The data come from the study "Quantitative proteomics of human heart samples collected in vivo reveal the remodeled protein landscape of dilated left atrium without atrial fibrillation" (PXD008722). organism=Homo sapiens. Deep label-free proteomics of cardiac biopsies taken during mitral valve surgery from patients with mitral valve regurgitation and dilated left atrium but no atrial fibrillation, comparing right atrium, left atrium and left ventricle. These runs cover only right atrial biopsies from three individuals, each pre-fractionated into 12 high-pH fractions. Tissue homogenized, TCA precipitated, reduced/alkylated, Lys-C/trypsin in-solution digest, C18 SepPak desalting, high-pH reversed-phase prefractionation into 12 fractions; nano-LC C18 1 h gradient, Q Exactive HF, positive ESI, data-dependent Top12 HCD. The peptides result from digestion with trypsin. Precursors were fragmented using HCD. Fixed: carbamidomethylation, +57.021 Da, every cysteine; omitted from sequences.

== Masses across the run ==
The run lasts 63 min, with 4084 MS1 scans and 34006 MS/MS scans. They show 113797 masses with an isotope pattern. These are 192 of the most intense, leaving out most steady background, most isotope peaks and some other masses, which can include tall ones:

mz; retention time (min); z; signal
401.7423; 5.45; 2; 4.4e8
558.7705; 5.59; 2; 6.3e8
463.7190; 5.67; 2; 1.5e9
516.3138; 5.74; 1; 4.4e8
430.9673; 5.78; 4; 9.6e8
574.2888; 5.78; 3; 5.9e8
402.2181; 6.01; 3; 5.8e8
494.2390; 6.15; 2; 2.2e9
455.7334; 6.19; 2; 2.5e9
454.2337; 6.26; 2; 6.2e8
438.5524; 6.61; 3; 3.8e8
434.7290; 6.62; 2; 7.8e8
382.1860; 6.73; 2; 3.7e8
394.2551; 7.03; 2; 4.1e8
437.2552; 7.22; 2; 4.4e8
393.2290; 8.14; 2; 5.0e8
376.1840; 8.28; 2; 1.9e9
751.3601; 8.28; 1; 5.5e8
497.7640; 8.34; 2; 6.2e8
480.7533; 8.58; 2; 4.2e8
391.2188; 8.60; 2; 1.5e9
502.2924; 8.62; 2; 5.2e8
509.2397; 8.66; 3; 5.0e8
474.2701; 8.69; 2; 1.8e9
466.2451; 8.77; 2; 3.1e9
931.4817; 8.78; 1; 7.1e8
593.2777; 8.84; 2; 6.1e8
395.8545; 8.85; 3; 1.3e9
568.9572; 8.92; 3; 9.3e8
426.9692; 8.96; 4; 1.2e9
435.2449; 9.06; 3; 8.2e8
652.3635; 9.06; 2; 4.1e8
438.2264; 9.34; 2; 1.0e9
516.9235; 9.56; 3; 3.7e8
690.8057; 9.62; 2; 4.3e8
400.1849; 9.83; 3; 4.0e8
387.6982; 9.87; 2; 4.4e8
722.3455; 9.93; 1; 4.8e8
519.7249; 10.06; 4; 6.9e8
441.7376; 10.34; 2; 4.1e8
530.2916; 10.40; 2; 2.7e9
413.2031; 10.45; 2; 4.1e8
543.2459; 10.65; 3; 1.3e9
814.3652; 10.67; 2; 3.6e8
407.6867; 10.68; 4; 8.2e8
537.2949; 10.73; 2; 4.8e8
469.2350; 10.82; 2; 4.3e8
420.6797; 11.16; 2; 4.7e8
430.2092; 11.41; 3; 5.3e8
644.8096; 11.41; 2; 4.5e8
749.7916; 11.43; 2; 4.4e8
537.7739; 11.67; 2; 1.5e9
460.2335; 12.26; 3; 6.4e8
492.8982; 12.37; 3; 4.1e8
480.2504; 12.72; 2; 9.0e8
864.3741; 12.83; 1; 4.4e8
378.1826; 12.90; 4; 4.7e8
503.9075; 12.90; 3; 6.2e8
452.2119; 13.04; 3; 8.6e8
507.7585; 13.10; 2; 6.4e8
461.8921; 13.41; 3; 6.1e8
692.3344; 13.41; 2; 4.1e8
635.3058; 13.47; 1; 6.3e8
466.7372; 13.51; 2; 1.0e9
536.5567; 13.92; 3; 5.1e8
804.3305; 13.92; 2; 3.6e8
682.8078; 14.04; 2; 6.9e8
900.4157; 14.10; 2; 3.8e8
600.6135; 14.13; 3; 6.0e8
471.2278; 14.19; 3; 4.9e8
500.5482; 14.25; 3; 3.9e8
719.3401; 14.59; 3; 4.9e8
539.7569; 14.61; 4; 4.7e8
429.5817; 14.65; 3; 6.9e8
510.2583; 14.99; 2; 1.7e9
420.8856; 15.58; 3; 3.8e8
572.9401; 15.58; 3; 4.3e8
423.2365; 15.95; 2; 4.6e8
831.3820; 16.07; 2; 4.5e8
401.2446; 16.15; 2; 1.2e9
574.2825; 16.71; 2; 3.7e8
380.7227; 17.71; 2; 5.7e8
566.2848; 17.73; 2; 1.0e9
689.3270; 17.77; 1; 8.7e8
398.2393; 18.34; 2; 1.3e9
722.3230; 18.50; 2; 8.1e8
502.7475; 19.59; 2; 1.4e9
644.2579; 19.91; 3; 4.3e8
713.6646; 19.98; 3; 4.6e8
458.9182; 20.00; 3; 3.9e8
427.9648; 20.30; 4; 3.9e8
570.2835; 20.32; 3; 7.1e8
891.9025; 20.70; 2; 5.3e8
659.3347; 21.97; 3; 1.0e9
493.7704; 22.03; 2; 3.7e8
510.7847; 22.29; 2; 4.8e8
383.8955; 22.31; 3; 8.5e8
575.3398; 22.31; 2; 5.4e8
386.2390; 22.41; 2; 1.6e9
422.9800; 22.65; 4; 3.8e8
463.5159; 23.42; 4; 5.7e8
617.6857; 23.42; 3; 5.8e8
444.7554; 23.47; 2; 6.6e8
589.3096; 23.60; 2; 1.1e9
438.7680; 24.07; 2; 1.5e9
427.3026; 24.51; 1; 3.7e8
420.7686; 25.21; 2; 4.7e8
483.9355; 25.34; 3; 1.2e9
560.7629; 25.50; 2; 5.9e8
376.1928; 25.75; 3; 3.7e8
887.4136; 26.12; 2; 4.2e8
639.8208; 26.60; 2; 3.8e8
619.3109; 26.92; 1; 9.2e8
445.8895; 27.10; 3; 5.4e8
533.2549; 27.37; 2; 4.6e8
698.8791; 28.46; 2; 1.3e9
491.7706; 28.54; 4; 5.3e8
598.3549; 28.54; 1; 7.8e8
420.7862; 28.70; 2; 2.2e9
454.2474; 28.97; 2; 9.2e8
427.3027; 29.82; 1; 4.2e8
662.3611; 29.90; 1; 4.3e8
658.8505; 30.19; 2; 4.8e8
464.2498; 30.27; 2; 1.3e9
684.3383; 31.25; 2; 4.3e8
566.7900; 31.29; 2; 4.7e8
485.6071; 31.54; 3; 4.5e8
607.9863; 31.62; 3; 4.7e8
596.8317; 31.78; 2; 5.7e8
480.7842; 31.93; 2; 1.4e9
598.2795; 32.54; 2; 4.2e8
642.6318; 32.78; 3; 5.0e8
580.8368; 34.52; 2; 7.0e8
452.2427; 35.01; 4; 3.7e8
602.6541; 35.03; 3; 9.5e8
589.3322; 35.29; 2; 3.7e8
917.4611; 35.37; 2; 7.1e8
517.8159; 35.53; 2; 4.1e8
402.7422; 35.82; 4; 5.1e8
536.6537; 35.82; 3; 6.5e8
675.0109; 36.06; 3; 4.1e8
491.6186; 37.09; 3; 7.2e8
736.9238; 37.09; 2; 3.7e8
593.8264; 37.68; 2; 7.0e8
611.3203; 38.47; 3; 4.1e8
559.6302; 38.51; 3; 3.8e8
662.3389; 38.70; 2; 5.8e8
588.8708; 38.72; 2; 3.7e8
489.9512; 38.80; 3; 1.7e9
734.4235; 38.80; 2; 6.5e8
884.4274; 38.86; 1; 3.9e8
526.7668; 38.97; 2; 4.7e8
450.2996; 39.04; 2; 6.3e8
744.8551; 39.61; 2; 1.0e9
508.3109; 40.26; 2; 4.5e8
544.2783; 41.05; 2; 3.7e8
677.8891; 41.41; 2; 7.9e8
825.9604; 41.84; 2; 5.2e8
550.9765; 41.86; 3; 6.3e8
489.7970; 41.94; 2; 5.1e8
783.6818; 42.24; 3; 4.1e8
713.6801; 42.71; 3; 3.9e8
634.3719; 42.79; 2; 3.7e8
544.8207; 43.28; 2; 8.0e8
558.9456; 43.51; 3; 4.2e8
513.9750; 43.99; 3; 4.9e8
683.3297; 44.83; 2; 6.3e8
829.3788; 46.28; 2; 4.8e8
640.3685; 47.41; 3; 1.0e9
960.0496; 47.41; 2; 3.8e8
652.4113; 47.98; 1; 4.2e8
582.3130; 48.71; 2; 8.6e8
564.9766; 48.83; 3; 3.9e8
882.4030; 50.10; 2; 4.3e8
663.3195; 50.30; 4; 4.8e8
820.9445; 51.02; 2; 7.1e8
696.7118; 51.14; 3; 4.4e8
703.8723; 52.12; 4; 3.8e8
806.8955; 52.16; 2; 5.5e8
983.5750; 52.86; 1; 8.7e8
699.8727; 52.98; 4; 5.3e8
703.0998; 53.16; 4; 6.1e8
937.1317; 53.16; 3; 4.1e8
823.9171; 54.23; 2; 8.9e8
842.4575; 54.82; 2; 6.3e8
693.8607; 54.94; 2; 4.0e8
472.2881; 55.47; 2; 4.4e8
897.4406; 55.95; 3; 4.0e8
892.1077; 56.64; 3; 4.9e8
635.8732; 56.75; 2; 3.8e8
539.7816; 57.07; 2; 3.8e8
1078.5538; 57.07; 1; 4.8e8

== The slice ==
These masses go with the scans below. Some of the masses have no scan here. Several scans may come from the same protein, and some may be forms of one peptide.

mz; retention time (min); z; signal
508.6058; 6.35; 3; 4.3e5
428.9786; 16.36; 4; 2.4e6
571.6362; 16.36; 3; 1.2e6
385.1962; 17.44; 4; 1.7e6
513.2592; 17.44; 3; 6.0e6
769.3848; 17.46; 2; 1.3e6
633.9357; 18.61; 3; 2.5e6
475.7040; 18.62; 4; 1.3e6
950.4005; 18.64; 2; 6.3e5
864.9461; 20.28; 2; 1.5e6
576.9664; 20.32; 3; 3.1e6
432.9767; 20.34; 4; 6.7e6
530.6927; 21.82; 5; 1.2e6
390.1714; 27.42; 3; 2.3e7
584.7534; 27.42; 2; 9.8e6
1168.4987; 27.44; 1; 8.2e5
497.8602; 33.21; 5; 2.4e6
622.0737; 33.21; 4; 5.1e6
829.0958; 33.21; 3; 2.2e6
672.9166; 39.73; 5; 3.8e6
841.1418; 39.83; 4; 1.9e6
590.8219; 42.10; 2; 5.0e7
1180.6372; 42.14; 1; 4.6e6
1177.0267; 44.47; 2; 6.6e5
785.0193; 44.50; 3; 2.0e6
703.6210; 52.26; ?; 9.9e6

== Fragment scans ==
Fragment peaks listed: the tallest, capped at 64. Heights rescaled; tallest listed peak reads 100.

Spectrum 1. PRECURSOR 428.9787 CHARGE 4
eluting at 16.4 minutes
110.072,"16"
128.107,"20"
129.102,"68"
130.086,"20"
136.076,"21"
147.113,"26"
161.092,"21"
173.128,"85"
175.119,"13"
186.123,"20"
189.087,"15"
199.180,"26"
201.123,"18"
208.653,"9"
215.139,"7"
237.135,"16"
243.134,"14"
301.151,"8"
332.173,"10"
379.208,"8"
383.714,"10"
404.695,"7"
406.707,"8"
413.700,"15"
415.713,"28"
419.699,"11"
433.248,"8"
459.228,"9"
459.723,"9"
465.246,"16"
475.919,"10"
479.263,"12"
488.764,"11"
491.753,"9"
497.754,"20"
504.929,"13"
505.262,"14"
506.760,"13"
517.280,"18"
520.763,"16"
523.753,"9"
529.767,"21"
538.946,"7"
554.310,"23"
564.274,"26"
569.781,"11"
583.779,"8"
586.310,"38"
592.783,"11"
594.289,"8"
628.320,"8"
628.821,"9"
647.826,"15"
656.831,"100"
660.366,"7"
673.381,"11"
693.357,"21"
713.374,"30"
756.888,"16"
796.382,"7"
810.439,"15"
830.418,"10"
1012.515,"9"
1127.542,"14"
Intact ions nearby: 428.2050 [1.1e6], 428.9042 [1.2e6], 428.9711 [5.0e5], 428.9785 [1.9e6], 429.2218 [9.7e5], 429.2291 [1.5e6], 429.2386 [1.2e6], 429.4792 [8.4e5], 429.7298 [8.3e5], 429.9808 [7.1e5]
Top candidate: VTSLGKDW[Oxidation]HRPCLK (good)
From: Cysteine-rich protein 1 (CRIP1, P50238)
Interpreted peaks: 147.113: y1 | 517.280: y4 | 673.381: y5 | 810.439: y6 | 1012.515: y7 | 506.760: y7++ | 1127.542: y8 | 564.274: y8++ | 628.320: y9++ | 656.831: y10++ | 713.374: y11++ | 475.919: y11+++ | 756.888: y12++ | 504.929: y12+++ | 201.123: b2 | 520.763: b9++ | 129.102: y1-H2O | 130.086: y1-NH3 | 647.826: y10-H2O++ | 173.128: a2 | 161.092: TS-CO internal | 186.123: GK internal | 189.087: TS internal | 301.151: GKD internal | 110.072: imm(H) | 505.262: y12+++ isotope | 628.821: y9++ isotope

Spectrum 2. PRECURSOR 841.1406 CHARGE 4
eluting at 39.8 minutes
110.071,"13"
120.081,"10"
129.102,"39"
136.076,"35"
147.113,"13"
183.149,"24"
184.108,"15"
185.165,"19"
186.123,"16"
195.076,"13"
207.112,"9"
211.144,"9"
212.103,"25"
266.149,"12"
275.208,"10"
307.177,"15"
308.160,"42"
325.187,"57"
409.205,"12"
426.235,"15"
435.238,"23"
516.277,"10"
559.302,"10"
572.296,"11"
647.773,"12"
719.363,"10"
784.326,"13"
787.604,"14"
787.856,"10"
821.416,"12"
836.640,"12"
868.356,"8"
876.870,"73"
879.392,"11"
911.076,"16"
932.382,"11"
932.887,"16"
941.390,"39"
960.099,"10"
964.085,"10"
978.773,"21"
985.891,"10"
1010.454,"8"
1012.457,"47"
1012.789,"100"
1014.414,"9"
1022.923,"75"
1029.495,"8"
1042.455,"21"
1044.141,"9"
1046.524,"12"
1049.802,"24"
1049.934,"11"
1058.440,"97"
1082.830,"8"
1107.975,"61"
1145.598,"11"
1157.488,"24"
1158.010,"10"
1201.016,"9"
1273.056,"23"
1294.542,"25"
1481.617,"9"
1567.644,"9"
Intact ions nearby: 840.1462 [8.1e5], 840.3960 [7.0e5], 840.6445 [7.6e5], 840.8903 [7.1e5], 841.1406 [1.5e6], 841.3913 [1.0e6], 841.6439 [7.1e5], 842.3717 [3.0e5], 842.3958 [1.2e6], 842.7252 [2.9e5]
Top candidate: NPITGFGKGSSVVAYEGQSWHDYCFHCKK isolated at M+2 (firm)
From: Isoform 5 of Four and a half LIM domains protein 1 (FHL1, Q13642-5) (or a close relative)
Interpreted peaks: 147.113: y1 | 275.208: y2 | 435.238: y3 | 572.296: y4 | 719.363: y5 | 879.392: y6 | 1042.455: y7 | 1157.488: y8 | 1294.542: y9 | 647.773: y9++ | 1567.644: y11 | 784.326: y11++ | 876.870: y13++ | 941.390: y14++ | 1022.923: y15++ | 1058.440: y16++ | 1107.975: y17++ | 1201.016: y19++ | 1273.056: y21++ | 978.773: y25+++ | 1012.457: y26+++ | 212.103: b2 | 325.187: b3 | 426.235: b4 | 1046.524: b11 | 1145.598: b12 | 129.102: y1-H2O | 868.356: y13-NH3++ | 932.382: y14-H2O++ | 932.887: y14-NH3++ | 1014.414: y15-NH3++ | 1049.934: y16-NH3++ | 195.076: b2-NH3 | 307.177: b3-H2O | 308.160: b3-NH3 | 409.205: b4-NH3 | 1029.495: b11-NH3 | 184.108: a2 | 183.149: PI-CO internal | 186.123: GK internal | 211.144: PI internal | 516.277: PITGF internal | 110.071: imm(H) | 120.081: imm(F) | 136.076: imm(Y) | 1012.789: y26+++ isotope

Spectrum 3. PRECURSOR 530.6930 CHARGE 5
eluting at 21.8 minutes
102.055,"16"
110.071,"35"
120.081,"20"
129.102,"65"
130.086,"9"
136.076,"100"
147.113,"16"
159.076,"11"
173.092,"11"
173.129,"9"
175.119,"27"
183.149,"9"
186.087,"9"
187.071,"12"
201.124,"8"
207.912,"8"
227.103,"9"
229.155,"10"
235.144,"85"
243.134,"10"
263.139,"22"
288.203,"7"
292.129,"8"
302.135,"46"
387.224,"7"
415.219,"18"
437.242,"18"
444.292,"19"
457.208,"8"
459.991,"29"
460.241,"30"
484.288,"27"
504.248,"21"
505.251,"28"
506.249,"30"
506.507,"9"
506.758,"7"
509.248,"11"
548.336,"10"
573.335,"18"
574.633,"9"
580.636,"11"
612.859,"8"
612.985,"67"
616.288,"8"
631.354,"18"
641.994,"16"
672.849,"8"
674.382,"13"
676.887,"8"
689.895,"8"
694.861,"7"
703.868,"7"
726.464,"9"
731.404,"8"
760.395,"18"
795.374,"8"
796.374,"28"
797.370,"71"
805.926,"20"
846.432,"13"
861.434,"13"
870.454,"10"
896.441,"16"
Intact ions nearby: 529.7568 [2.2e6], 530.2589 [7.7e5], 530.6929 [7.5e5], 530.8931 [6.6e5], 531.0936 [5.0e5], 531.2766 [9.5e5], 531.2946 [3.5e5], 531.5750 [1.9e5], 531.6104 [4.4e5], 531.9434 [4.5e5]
Top candidate: KRILGSASPEEEQEKPILDRPTR (good)
From: SUZ RNA-binding domain-containing (SZRD1, Q7Z422)
Interpreted peaks: 175.119: y1 | 484.288: y8++ | 548.336: y9++ | 612.859: y10++ | 676.887: y11++ | 805.926: y13++ | 870.454: y14++ | 580.636: y14+++ | 612.985: y15+++ | 641.994: y16+++ | 726.464: b7 | 861.434: y14-H2O++ | 102.055: imm(E)

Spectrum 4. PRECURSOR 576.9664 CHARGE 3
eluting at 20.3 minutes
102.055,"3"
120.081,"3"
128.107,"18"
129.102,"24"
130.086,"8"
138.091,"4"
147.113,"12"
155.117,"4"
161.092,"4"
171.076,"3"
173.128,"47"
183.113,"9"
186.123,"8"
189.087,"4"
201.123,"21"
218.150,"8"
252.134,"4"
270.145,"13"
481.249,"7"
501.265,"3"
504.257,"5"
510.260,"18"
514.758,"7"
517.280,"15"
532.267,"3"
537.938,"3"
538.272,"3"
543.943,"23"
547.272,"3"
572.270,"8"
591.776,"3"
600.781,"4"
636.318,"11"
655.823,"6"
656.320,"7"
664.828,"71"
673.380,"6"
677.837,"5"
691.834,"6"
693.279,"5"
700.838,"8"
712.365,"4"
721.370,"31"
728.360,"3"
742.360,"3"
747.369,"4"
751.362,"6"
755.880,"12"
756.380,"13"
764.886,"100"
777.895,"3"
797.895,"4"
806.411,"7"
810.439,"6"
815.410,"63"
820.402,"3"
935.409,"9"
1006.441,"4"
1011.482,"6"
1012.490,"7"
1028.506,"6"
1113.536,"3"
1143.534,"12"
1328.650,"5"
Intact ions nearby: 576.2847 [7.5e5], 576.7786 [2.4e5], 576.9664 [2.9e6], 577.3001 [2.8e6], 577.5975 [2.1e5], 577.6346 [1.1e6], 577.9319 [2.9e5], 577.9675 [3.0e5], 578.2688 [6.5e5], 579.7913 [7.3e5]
Relative to scan 1, the neutral mass is about 15.99 Da heavier. Shared peaks include scan 1's b2, y1, y4, y5 and y6. Shifted by that mass, divided by the ion's charge: scan 1's y7 to 1028.506, y7++ to 514.758, y8 to 1143.534, y8++ to 572.270, y9++ to 636.318.
Top candidate: VTSLGKDW[Dioxidation]HRPCLK (good)
From: Cysteine-rich protein 1 (CRIP1, P50238)
Interpreted peaks: 147.113: y1 | 517.280: y4 | 673.380: y5 | 810.439: y6 | 1028.506: y7 | 514.758: y7++ | 1143.534: y8 | 572.270: y8++ | 636.318: y9++ | 1328.650: y10 | 664.828: y10++ | 721.370: y11++ | 481.249: y11+++ | 764.886: y12++ | 510.260: y12+++ | 815.410: y13++ | 543.943: y13+++ | 201.123: b2 | 129.102: y1-H2O | 130.086: y1-NH3 | 1011.482: y7-NH3 | 655.823: y10-H2O++ | 656.320: y10-NH3++ | 712.365: y11-H2O++ | 755.880: y12-H2O++ | 756.380: y12-NH3++ | 806.411: y13-H2O++ | 183.113: b2-H2O | 270.145: b3-H2O | 173.128: a2 | 161.092: TS-CO internal | 171.076: TS-H2O internal | 186.123: GK internal | 189.087: TS internal | 1012.490: y7-NH3 isotope

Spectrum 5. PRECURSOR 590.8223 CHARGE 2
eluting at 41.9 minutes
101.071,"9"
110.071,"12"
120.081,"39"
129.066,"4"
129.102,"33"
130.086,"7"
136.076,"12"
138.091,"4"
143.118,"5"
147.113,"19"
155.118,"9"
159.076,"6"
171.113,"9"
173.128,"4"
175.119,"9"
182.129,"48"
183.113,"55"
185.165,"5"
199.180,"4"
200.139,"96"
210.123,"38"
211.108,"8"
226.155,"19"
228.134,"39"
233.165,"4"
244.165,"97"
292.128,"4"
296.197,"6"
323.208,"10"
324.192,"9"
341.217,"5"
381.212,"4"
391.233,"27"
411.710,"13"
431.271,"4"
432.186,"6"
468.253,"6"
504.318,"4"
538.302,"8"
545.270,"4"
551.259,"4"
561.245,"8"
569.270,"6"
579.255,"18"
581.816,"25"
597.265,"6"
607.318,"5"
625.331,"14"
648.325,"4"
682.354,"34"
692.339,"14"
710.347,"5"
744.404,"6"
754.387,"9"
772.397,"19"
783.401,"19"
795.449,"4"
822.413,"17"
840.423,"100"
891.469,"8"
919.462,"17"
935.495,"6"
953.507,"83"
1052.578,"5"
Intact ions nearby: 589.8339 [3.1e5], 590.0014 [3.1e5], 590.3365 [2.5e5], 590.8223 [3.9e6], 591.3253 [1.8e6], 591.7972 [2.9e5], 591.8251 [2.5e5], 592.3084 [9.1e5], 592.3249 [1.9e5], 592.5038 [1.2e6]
Top candidate: QVIGTGSFFPK (firm)
From: Isoform 5 of Four and a half LIM domains protein 1 (FHL1, Q13642-5) (or a close relative)
Interpreted peaks: 147.113: y1 | 244.165: y2 | 391.233: y3 | 538.302: y4 | 625.331: y5 | 682.354: y6 | 783.401: y7 | 840.423: y8 | 953.507: y9 | 1052.578: y10 | 228.134: b2 | 341.217: b3 | 129.102: y1-H2O | 130.086: y1-NH3 | 226.155: y2-H2O | 607.318: y5-H2O | 822.413: y8-H2O | 411.710: y8-H2O++ | 935.495: y9-H2O | 468.253: y9-H2O++ | 210.123: b2-H2O | 211.108: b2-NH3 | 323.208: b3-H2O | 324.192: b3-NH3 | 381.212: b4-NH3 | 772.397: b8-H2O | 919.462: b9-H2O | 101.071: a1 | 200.139: a2 | 581.816: precursor-H2O++ | 143.118: IG-CO internal | 159.076: GT internal | 171.113: IG internal | 292.128: GSF internal | 120.081: imm(F)

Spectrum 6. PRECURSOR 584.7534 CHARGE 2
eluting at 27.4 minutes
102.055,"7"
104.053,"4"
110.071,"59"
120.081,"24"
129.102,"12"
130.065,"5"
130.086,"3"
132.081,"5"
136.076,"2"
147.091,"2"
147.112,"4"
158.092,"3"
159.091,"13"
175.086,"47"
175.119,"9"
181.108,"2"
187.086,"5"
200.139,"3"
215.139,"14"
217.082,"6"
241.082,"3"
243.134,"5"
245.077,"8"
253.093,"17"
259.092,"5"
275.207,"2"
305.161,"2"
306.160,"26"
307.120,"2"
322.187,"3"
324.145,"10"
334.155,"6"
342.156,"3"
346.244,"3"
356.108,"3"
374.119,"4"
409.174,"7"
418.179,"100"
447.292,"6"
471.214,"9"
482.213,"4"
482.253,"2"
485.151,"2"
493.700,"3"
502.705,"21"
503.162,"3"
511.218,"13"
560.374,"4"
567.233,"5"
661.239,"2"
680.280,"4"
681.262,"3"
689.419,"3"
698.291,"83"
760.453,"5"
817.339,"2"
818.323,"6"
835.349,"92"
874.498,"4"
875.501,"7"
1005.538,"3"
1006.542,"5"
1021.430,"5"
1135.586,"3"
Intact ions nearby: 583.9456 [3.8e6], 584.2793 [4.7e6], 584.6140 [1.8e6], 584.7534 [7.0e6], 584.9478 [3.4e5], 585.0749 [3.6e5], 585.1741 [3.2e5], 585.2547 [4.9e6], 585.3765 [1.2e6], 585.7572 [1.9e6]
Top candidate: FWHDTCFR (firm)
From: Isoform 5 of Four and a half LIM domains protein 1 (FHL1, Q13642-5) (or a close relative)
Interpreted peaks: 175.119: y1 | 322.187: y2 | 482.213: y3 | 698.291: y5 | 835.349: y6 | 418.179: y6++ | 1021.430: y7 | 511.218: y7++ | 334.155: b2 | 471.214: b3 | 158.092: y1-NH3 | 305.161: y2-NH3 | 680.280: y5-H2O | 681.262: y5-NH3 | 817.339: y6-H2O | 818.323: y6-NH3 | 409.174: y6-H2O++ | 502.705: y7-NH3++ | 306.160: a2 | 217.082: DT internal | 253.093: HD internal | 324.145: WH internal | 110.071: imm(H) | 120.081: imm(F) | 159.091: imm(W)
Looks chimeric with: LEDEEEMNAELTAKK [z=3] - 147.112: y1 | 243.134: b2 | 275.207: y2 | 346.244: y3 | 447.292: y4 | 560.374: y5 | 689.419: y6 | 760.453: y7 | 874.498: y8 | 1005.538: y9

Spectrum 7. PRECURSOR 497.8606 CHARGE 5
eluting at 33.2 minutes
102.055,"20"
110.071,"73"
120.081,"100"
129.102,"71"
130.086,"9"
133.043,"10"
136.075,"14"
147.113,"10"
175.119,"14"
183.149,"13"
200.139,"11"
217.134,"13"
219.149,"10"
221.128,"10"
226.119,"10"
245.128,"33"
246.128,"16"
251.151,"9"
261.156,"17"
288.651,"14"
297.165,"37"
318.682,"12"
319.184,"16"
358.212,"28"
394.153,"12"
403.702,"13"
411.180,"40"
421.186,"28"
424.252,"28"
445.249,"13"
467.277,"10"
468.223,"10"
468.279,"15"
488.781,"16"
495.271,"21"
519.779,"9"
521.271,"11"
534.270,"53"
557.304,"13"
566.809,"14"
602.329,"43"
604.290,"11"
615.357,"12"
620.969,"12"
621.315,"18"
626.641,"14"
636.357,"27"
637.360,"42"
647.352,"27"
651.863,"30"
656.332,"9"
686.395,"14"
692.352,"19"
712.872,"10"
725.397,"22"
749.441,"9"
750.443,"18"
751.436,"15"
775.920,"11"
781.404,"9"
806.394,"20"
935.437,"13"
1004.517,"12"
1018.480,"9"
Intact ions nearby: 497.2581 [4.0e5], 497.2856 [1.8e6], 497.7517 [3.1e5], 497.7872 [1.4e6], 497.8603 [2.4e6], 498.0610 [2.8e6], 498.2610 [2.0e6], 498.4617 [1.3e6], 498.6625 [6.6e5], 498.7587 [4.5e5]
Top candidate: CLHPLANETFVAKDNKILCNK (firm)
From: Isoform 5 of Four and a half LIM domains protein 1 (FHL1, Q13642-5) (or a close relative)
Interpreted peaks: 147.113: y1 | 261.156: y2 | 421.186: y3 | 534.270: y4 | 647.352: y5 | 445.249: y7++ | 297.165: y7+++ | 1004.517: y8 | 566.809: y9++ | 602.329: y10++ | 651.863: y11++ | 725.397: y12++ | 775.920: y13++ | 411.180: b3 | 621.315: b5 | 692.352: b6 | 806.394: b7 | 403.702: b7++ | 935.437: b8 | 468.223: b8++ | 129.102: y1-H2O | 130.086: y1-NH3 | 1018.480: b9-H2O | 133.043: a1 | 246.128: a2 | 200.139: AK internal | 251.151: LH internal | 102.055: imm(E) | 110.071: imm(H) | 120.081: imm(F)

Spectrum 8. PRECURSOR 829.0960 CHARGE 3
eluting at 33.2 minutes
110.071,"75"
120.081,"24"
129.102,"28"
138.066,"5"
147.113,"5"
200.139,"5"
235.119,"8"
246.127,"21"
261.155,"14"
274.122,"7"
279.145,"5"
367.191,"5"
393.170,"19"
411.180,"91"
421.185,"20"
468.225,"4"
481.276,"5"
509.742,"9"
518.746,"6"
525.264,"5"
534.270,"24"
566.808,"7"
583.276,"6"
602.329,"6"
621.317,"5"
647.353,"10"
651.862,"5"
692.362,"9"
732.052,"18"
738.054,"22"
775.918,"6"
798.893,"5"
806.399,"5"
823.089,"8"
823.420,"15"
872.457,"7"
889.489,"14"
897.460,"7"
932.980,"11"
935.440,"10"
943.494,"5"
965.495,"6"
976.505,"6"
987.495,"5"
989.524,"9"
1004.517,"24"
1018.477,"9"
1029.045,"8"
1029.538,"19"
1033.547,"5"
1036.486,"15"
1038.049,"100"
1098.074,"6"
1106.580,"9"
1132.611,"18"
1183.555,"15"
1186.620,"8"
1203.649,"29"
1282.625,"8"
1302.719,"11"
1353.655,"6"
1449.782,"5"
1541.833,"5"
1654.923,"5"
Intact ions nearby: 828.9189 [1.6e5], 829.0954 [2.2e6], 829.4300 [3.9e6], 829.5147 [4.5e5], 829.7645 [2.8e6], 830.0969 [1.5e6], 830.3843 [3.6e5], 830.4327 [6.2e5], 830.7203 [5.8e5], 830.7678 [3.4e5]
Same neutral mass as scan 7, in a different charge state and at about the same time. Shared peaks include that scan's y3, y4, y5, y8, y9++, y10++, y11++ and y13++.
Top candidate: CLHPLANETFVAKDNKILCNK (firm)
From: Isoform 5 of Four and a half LIM domains protein 1 (FHL1, Q13642-5) (or a close relative)
Interpreted peaks: 147.113: y1 | 261.155: y2 | 421.185: y3 | 534.270: y4 | 647.353: y5 | 889.489: y7 | 1004.517: y8 | 1132.611: y9 | 566.808: y9++ | 1203.649: y10 | 602.329: y10++ | 1302.719: y11 | 651.862: y11++ | 1449.782: y12 | 775.918: y13++ | 897.460: y15++ | 932.980: y16++ | 989.524: y17++ | 1038.049: y18++ | 1106.580: y19++ | 738.054: y19+++ | 274.122: b2 | 411.180: b3 | 621.317: b5 | 806.399: b7 | 935.440: b8 | 468.225: b8++ | 1036.486: b9 | 518.746: b9++ | 1183.555: b10 | 1282.625: b11 | 1353.655: b12 | 798.893: b14++ | 976.505: b17++ | 129.102: y1-H2O | 872.457: y7-NH3 | 987.495: y8-NH3 | 1186.620: y10-NH3 | 1029.045: y18-H2O++ | 1029.538: y18-NH3++ | 1098.074: y19-NH3++ | 393.170: b3-H2O | 1018.477: b9-H2O | 509.742: b9-H2O++ | 583.276: b10-H2O++ | 246.127: a2 | 823.089: precursor-H2O+++ | 823.420: precursor-NH3+++ | 200.139: AK internal | 235.119: HP internal | 525.264: PLANE internal | 110.071: imm(H) | 120.081: imm(F)

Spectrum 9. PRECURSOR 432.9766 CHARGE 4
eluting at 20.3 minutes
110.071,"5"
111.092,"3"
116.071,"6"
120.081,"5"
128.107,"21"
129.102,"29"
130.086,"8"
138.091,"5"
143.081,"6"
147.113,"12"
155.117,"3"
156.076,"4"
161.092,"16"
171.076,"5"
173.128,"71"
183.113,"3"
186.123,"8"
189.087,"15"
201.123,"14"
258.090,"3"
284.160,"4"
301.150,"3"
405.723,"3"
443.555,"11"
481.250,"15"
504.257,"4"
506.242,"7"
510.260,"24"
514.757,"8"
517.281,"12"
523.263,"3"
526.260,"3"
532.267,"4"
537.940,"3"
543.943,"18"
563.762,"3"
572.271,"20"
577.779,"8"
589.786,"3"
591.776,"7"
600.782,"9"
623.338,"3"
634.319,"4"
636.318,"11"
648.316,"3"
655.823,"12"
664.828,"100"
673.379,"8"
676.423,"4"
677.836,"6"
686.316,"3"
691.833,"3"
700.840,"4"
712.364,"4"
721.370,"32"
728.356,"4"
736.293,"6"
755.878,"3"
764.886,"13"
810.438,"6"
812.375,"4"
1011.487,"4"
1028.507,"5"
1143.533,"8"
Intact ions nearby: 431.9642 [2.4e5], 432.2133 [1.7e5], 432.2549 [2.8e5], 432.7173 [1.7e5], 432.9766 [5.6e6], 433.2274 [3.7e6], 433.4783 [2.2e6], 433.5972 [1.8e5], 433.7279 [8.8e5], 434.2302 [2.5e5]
The same neutral mass as scan 4, at another charge and at about the same time. The peaks in common include scan 4's y8++, y9++, y10++, y11++, y11+++, y12++, y12+++ and y13+++.
Top candidate: VTSLGKDW[Dioxidation]HRPCLK (good)
From: Cysteine-rich protein 1 (CRIP1, P50238)
Interpreted peaks: 147.113: y1 | 517.281: y4 | 673.379: y5 | 810.438: y6 | 405.723: y6++ | 1028.507: y7 | 514.757: y7++ | 1143.533: y8 | 572.271: y8++ | 636.318: y9++ | 664.828: y10++ | 443.555: y10+++ | 721.370: y11++ | 481.250: y11+++ | 764.886: y12++ | 510.260: y12+++ | 543.943: y13+++ | 201.123: b2 | 129.102: y1-H2O | 130.086: y1-NH3 | 1011.487: y7-NH3 | 506.242: y7-NH3++ | 563.762: y8-NH3++ | 655.823: y10-H2O++ | 712.364: y11-H2O++ | 755.878: y12-H2O++ | 183.113: b2-H2O | 173.128: a2 | 161.092: TS-CO internal | 171.076: TS-H2O internal | 186.123: GK internal | 189.087: TS internal | 258.090: PC internal | 301.150: GKD internal | 110.071: imm(H)

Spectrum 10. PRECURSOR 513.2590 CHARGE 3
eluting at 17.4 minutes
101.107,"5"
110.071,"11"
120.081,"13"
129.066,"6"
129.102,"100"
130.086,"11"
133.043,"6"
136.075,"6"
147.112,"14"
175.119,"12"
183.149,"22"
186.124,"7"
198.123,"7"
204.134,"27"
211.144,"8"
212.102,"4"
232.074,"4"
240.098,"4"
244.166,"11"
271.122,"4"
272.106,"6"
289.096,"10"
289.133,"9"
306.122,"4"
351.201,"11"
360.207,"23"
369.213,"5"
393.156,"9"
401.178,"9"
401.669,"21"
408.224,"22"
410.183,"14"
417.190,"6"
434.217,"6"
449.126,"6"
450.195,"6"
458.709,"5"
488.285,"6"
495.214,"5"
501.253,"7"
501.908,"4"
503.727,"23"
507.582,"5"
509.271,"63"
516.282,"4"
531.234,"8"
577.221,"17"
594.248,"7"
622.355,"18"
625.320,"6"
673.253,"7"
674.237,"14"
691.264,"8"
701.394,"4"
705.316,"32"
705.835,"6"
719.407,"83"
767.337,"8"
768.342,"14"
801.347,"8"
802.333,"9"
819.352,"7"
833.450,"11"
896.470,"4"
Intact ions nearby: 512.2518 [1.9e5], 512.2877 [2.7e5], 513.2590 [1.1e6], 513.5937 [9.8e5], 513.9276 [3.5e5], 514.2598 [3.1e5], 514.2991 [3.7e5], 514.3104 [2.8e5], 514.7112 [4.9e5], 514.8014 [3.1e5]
Top candidate: KCAGCKNPITGFGK (firm)
From: Isoform 5 of Four and a half LIM domains protein 1 (FHL1, Q13642-5) (or a close relative)
Interpreted peaks: 147.112: y1 | 204.134: y2 | 351.201: y3 | 408.224: y4 | 509.271: y5 | 622.355: y6 | 719.407: y7 | 360.207: y7++ | 833.450: y8 | 625.320: y12++ | 289.133: b2 | 417.190: b4 | 577.221: b5 | 705.316: b6 | 819.352: b7 | 410.183: b7++ | 458.709: b8++ | 129.102: y1-H2O | 130.086: y1-NH3 | 186.124: y2-H2O | 701.394: y7-H2O | 271.122: b2-H2O | 272.106: b2-NH3 | 801.347: b7-H2O | 802.333: b7-NH3 | 401.178: b7-H2O++ | 401.669: b7-NH3++ | 450.195: b8-NH3++ | 101.107: a1 | 507.582: precursor-NH3+++ | 129.066: AG internal | 183.149: PI-CO internal | 211.144: PI internal | 212.102: NP internal | 232.074: CA internal | 289.096: CAG internal | 369.213: PITG internal | 449.126: CAGC internal | 516.282: PITGF internal | 120.081: imm(F) | 133.043: imm(C(cam))

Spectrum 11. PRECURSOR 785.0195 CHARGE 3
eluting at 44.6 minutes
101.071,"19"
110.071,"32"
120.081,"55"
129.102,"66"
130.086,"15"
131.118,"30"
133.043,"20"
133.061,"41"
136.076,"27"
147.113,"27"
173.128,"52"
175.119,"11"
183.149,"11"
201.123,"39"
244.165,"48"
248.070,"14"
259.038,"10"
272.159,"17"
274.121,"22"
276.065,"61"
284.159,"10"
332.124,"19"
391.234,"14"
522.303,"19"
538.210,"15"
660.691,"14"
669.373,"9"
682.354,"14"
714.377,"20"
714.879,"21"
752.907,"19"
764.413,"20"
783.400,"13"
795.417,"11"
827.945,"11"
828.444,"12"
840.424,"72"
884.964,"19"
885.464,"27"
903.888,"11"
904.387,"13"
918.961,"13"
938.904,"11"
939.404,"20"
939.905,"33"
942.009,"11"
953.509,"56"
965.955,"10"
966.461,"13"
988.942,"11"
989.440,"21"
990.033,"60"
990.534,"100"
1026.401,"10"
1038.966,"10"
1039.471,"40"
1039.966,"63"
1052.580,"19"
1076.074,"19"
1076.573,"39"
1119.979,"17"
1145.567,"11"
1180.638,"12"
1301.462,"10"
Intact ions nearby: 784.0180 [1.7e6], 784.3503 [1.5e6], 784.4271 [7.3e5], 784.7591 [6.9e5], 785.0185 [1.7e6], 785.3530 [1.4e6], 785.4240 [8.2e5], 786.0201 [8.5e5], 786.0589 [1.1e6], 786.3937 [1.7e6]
Compared with scan 5, this peptide measures about 1172.41 Da heavier. Recurring here: that scan's y1, y2, y3, y6, y7, y8, y9 and y10.
Top candidate: DCFTCSNCKQVIGTGSFFPK (firm)
From: Isoform 5 of Four and a half LIM domains protein 1 (FHL1, Q13642-5) (or a close relative)
Interpreted peaks: 147.113: y1 | 244.165: y2 | 391.234: y3 | 682.354: y6 | 783.400: y7 | 840.424: y8 | 953.509: y9 | 1052.580: y10 | 1180.638: y11 | 965.955: y17++ | 276.065: b2 | 1301.462: b10 | 129.102: y1-H2O | 130.086: y1-NH3 | 248.070: a2 | 272.159: IGT internal | 101.071: imm(Q) | 120.081: imm(F) | 133.043: imm(C(cam)) | 966.461: y17++ isotope

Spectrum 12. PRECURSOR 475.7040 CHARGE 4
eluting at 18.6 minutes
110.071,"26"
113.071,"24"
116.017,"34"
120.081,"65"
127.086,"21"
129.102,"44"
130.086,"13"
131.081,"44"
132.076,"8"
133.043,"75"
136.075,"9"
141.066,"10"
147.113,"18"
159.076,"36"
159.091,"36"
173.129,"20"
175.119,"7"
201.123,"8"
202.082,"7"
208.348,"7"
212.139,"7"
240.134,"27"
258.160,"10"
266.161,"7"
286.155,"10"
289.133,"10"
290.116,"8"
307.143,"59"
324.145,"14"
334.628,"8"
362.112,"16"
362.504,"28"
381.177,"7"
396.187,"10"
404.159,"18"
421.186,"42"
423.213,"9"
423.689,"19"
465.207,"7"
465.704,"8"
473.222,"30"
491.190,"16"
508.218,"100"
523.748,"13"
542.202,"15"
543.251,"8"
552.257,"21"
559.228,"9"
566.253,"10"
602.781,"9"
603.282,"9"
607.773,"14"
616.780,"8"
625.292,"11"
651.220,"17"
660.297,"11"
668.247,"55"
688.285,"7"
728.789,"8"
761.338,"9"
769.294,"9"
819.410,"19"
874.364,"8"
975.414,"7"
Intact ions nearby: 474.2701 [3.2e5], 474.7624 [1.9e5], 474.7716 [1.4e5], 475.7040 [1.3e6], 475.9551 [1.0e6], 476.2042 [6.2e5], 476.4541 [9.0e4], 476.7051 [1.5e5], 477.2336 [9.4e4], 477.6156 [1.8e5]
Top candidate: GTVWHKDCFTCSNCK (firm)
From: Isoform 5 of Four and a half LIM domains protein 1 (FHL1, Q13642-5) (or a close relative)
Interpreted peaks: 147.113: y1 | 307.143: y2 | 421.186: y3 | 508.218: y4 | 668.247: y5 | 334.628: y5++ | 769.294: y6 | 728.789: y11++ | 159.076: b2 | 566.253: b9++ | 616.780: b10++ | 129.102: y1-H2O | 130.086: y1-NH3 | 289.133: y2-H2O | 290.116: y2-NH3 | 404.159: y3-NH3 | 491.190: y4-NH3 | 651.220: y5-NH3 | 141.066: b2-H2O | 240.134: b3-H2O | 607.773: b10-H2O++ | 688.285: b11-NH3++ | 131.081: a2 | 173.129: TV-CO internal | 201.123: TV internal | 202.082: SN internal | 258.160: VW-CO internal | 266.161: HK internal | 286.155: VW internal | 324.145: WH internal | 362.112: CSN internal | 423.213: VWH internal | 110.071: imm(H) | 120.081: imm(F) | 133.043: imm(C(cam)) | 159.091: imm(W)

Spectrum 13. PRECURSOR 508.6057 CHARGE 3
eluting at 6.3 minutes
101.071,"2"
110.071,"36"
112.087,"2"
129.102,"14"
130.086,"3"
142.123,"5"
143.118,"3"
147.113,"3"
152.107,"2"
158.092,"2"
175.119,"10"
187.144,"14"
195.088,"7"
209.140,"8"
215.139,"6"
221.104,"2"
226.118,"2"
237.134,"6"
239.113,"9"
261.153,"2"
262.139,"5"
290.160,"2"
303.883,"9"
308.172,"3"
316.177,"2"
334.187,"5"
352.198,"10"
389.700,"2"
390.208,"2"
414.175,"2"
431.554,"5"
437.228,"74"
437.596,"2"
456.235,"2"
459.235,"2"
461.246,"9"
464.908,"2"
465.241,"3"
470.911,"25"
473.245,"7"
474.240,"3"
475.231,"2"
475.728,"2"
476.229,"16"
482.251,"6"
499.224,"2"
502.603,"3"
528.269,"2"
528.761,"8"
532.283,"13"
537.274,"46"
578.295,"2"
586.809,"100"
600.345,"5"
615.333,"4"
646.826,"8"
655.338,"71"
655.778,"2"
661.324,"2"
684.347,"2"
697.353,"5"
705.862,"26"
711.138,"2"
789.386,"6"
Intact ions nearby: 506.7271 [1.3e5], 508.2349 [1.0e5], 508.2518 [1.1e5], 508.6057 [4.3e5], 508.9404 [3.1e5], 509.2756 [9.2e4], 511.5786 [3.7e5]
Top candidate: LTHVQRQEAAQSR (firm)
From: PAT complex subunit CCDC47 (CCDC47, Q96A33)
Interpreted peaks: 175.119: y1 | 390.208: y3 | 461.246: y4 | 532.283: y5 | 661.324: y6 | 789.386: y7 | 473.245: y8++ | 537.274: y9++ | 586.809: y10++ | 655.338: y11++ | 437.228: y11+++ | 705.862: y12++ | 470.911: y12+++ | 215.139: b2 | 352.198: b3 | 158.092: y1-NH3 | 528.269: y9-H2O++ | 528.761: y9-NH3++ | 578.295: y10-NH3++ | 646.826: y11-NH3++ | 697.353: y12-NH3++ | 334.187: b3-H2O | 187.144: a2 | 502.603: precursor-H2O+++ | 209.140: HV-CO internal | 221.104: TH-H2O internal | 237.134: HV internal | 239.113: TH internal | 101.071: imm(Q) | 110.071: imm(H) | 112.087: imm(R-NH3)

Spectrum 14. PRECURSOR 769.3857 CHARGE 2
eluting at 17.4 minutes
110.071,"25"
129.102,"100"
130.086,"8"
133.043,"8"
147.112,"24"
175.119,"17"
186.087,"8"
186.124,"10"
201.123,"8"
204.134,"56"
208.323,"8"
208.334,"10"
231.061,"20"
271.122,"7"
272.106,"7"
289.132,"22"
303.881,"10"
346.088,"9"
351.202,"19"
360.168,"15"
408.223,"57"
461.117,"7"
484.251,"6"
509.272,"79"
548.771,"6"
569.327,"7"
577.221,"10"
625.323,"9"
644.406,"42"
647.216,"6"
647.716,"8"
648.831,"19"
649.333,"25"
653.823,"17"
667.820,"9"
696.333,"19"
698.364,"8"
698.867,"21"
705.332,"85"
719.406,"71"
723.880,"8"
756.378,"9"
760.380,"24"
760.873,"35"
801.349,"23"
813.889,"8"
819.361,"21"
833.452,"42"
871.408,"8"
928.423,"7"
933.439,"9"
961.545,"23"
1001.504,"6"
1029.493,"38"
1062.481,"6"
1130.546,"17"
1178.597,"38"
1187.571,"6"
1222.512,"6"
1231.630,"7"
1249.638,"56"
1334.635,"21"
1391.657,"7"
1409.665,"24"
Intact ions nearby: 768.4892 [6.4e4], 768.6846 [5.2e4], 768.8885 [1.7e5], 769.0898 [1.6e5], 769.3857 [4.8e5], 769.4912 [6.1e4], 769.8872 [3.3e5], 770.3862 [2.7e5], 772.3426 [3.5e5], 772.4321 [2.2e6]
The same neutral mass as scan 10, in a different charge state and at about the same time. Shared peaks include that scan's y1, y2, y3, y4, y5, y7, y8 and y12++.
Top candidate: KCAGCKNPITGFGK (firm)
From: Isoform 5 of Four and a half LIM domains protein 1 (FHL1, Q13642-5) (or a close relative)
Interpreted peaks: 147.112: y1 | 204.134: y2 | 351.202: y3 | 408.223: y4 | 509.272: y5 | 719.406: y7 | 833.452: y8 | 961.545: y9 | 1178.597: y11 | 1249.638: y12 | 625.323: y12++ | 1409.665: y13 | 705.332: y13++ | 289.132: b2 | 360.168: b3 | 577.221: b5 | 819.361: b7 | 1029.493: b9 | 1130.546: b10 | 1187.571: b11 | 1334.635: b12 | 667.820: b12++ | 1391.657: b13 | 696.333: b13++ | 129.102: y1-H2O | 130.086: y1-NH3 | 186.124: y2-H2O | 1231.630: y12-H2O | 271.122: b2-H2O | 272.106: b2-NH3 | 801.349: b7-H2O | 1001.504: a9 | 760.380: precursor-H2O++ | 760.873: precursor-NH3++ | 133.043: imm(C(cam))

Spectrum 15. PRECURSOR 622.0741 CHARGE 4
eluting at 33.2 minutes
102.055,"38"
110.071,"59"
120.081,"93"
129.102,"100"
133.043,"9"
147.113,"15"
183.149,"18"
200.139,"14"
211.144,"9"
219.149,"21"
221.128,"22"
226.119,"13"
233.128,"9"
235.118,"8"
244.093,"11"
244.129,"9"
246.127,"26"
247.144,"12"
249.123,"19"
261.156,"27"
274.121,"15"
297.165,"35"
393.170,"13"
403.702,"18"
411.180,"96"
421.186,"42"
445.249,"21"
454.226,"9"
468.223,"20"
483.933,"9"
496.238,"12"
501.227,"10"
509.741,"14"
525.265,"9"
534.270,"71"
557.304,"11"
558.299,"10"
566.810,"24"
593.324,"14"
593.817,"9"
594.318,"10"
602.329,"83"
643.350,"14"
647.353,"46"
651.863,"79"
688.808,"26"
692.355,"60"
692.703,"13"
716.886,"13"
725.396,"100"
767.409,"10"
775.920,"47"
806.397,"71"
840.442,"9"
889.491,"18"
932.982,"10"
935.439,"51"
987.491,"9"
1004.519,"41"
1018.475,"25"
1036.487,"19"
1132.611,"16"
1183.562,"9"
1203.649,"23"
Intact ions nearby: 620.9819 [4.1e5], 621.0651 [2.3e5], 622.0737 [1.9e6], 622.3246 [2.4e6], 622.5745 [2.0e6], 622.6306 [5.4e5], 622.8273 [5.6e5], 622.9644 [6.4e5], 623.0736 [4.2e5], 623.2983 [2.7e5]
The same neutral mass as scan 7, in a different charge state and at about the same time. The peaks in common include that scan's y7++, y7+++, y8, y9++, y10++, y11++, y12++ and y13++.
Top candidate: CLHPLANETFVAKDNKILCNK (firm)
From: Isoform 5 of Four and a half LIM domains protein 1 (FHL1, Q13642-5) (or a close relative)
Interpreted peaks: 147.113: y1 | 261.156: y2 | 421.186: y3 | 534.270: y4 | 647.353: y5 | 889.491: y7 | 445.249: y7++ | 297.165: y7+++ | 1004.519: y8 | 1132.611: y9 | 566.810: y9++ | 1203.649: y10 | 602.329: y10++ | 651.863: y11++ | 725.396: y12++ | 483.933: y12+++ | 775.920: y13++ | 840.442: y14++ | 932.982: y16++ | 274.121: b2 | 411.180: b3 | 692.355: b6 | 806.397: b7 | 403.702: b7++ | 935.439: b8 | 468.223: b8++ | 1036.487: b9 | 1183.562: b10 | 129.102: y1-H2O | 244.129: y2-NH3 | 987.491: y8-NH3 | 558.299: y9-NH3++ | 593.324: y10-H2O++ | 593.817: y10-NH3++ | 643.350: y11-NH3++ | 716.886: y12-NH3++ | 767.409: y13-NH3++ | 393.170: b3-H2O | 1018.475: b9-H2O | 509.741: b9-H2O++ | 133.043: a1 | 246.127: a2 | 183.149: PL-CO internal | 200.139: AK internal | 211.144: PL internal | 219.149: FV-CO internal | 221.128: TF-CO internal | 235.118: HP internal | 244.093: NE internal | 247.144: FV internal | 249.123: TF internal | 525.265: PLANE internal | 102.055: imm(E) | 110.071: imm(H) | 120.081: imm(F) | 594.318: y10-NH3++ isotope

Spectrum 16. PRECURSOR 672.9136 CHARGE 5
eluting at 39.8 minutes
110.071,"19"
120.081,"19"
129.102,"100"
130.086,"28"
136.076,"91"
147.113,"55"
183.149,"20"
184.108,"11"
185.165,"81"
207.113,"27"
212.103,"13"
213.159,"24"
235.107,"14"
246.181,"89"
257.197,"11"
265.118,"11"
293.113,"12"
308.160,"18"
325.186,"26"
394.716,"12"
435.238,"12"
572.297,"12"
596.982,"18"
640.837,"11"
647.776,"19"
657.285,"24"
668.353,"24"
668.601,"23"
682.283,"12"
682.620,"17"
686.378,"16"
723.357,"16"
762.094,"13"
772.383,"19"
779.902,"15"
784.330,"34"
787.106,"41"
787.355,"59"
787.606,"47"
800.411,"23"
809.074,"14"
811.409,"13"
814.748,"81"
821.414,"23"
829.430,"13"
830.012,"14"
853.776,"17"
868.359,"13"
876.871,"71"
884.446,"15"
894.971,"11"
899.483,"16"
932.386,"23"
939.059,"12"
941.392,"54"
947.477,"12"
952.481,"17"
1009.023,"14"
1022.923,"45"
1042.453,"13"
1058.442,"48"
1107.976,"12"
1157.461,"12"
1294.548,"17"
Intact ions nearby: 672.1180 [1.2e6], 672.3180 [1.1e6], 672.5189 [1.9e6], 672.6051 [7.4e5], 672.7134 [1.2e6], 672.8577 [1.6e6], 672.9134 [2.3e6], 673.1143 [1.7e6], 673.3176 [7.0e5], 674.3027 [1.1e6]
Top candidate: NPITGFGKGSSVVAYEGQSWHDYCFHCKK isolated at M+1 (good)
From: Isoform 5 of Four and a half LIM domains protein 1 (FHL1, Q13642-5) (or a close relative)
Interpreted peaks: 147.113: y1 | 435.238: y3 | 572.297: y4 | 1042.453: y7 | 1294.548: y9 | 647.776: y9++ | 784.330: y11++ | 876.871: y13++ | 941.392: y14++ | 1022.923: y15++ | 682.283: y15+++ | 1058.442: y16++ | 1107.976: y17++ | 212.103: b2 | 325.186: b3 | 129.102: y1-H2O | 130.086: y1-NH3 | 257.197: y2-H2O | 868.359: y13-NH3++ | 932.386: y14-H2O++ | 308.160: b3-NH3 | 184.108: a2 | 110.071: imm(H) | 120.081: imm(F) | 136.076: imm(Y) | 682.620: y15+++ isotope

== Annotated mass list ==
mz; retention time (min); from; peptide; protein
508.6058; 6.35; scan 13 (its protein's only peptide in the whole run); LTHVQRQEAAQSR; CCDC47 (rests on one peptide)
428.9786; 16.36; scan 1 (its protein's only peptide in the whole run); VTSLGKDW[Oxidation]HRPCLK; CRIP1 (rests on one peptide)
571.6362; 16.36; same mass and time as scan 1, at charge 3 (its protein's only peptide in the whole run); VTSLGKDW[Oxidation]HRPCLK; CRIP1 (rests on one peptide)
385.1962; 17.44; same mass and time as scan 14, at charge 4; KCAGCKNPITGFGK; FHL1 (or a close relative)
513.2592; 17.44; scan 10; KCAGCKNPITGFGK; FHL1 (or a close relative)
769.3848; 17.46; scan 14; KCAGCKNPITGFGK; FHL1 (or a close relative)
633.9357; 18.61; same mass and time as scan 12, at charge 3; GTVWHKDCFTCSNCK; FHL1 (or a close relative)
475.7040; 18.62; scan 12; GTVWHKDCFTCSNCK; FHL1 (or a close relative)
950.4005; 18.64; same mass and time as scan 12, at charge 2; GTVWHKDCFTCSNCK; FHL1 (or a close relative)
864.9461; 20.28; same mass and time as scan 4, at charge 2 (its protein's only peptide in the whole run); VTSLGKDW[Dioxidation]HRPCLK; CRIP1 (rests on one peptide)
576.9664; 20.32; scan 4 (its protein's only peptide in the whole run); VTSLGKDW[Dioxidation]HRPCLK; CRIP1 (rests on one peptide)
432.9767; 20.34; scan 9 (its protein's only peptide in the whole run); VTSLGKDW[Dioxidation]HRPCLK; CRIP1 (rests on one peptide)
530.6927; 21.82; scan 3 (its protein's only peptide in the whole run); KRILGSASPEEEQEKPILDRPTR; SZRD1 (rests on one peptide)
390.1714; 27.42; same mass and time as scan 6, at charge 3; FWHDTCFR; FHL1 (or a close relative)
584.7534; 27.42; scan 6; FWHDTCFR; FHL1 (or a close relative)
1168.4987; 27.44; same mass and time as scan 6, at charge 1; FWHDTCFR; FHL1 (or a close relative)
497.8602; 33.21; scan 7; CLHPLANETFVAKDNKILCNK; FHL1 (or a close relative)
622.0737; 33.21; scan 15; CLHPLANETFVAKDNKILCNK; FHL1 (or a close relative)
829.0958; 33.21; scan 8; CLHPLANETFVAKDNKILCNK; FHL1 (or a close relative)
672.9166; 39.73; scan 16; NPITGFGKGSSVVAYEGQSWHDYCFHCKK isolated at M+1; FHL1 (or a close relative)
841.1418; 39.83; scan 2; NPITGFGKGSSVVAYEGQSWHDYCFHCKK isolated at M+2; FHL1 (or a close relative)
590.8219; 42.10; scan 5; QVIGTGSFFPK; FHL1 (or a close relative)
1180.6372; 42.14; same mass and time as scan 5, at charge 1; QVIGTGSFFPK; FHL1 (or a close relative)
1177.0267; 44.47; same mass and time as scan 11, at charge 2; DCFTCSNCKQVIGTGSFFPK; FHL1 (or a close relative)
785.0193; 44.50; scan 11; DCFTCSNCKQVIGTGSFFPK; FHL1 (or a close relative)
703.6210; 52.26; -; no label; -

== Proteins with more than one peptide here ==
- Scans 2, 5, 6, 7, 8, 10, 11, 12, 14, 15 and 16: 7 peptides of Isoform 5 of Four and a half LIM domains protein 1 (FHL1, Q13642-5). These scans cover residues 76-83, 87-107, 135-160 and 236-270 of its 296 residues. Each could also come from a close relative.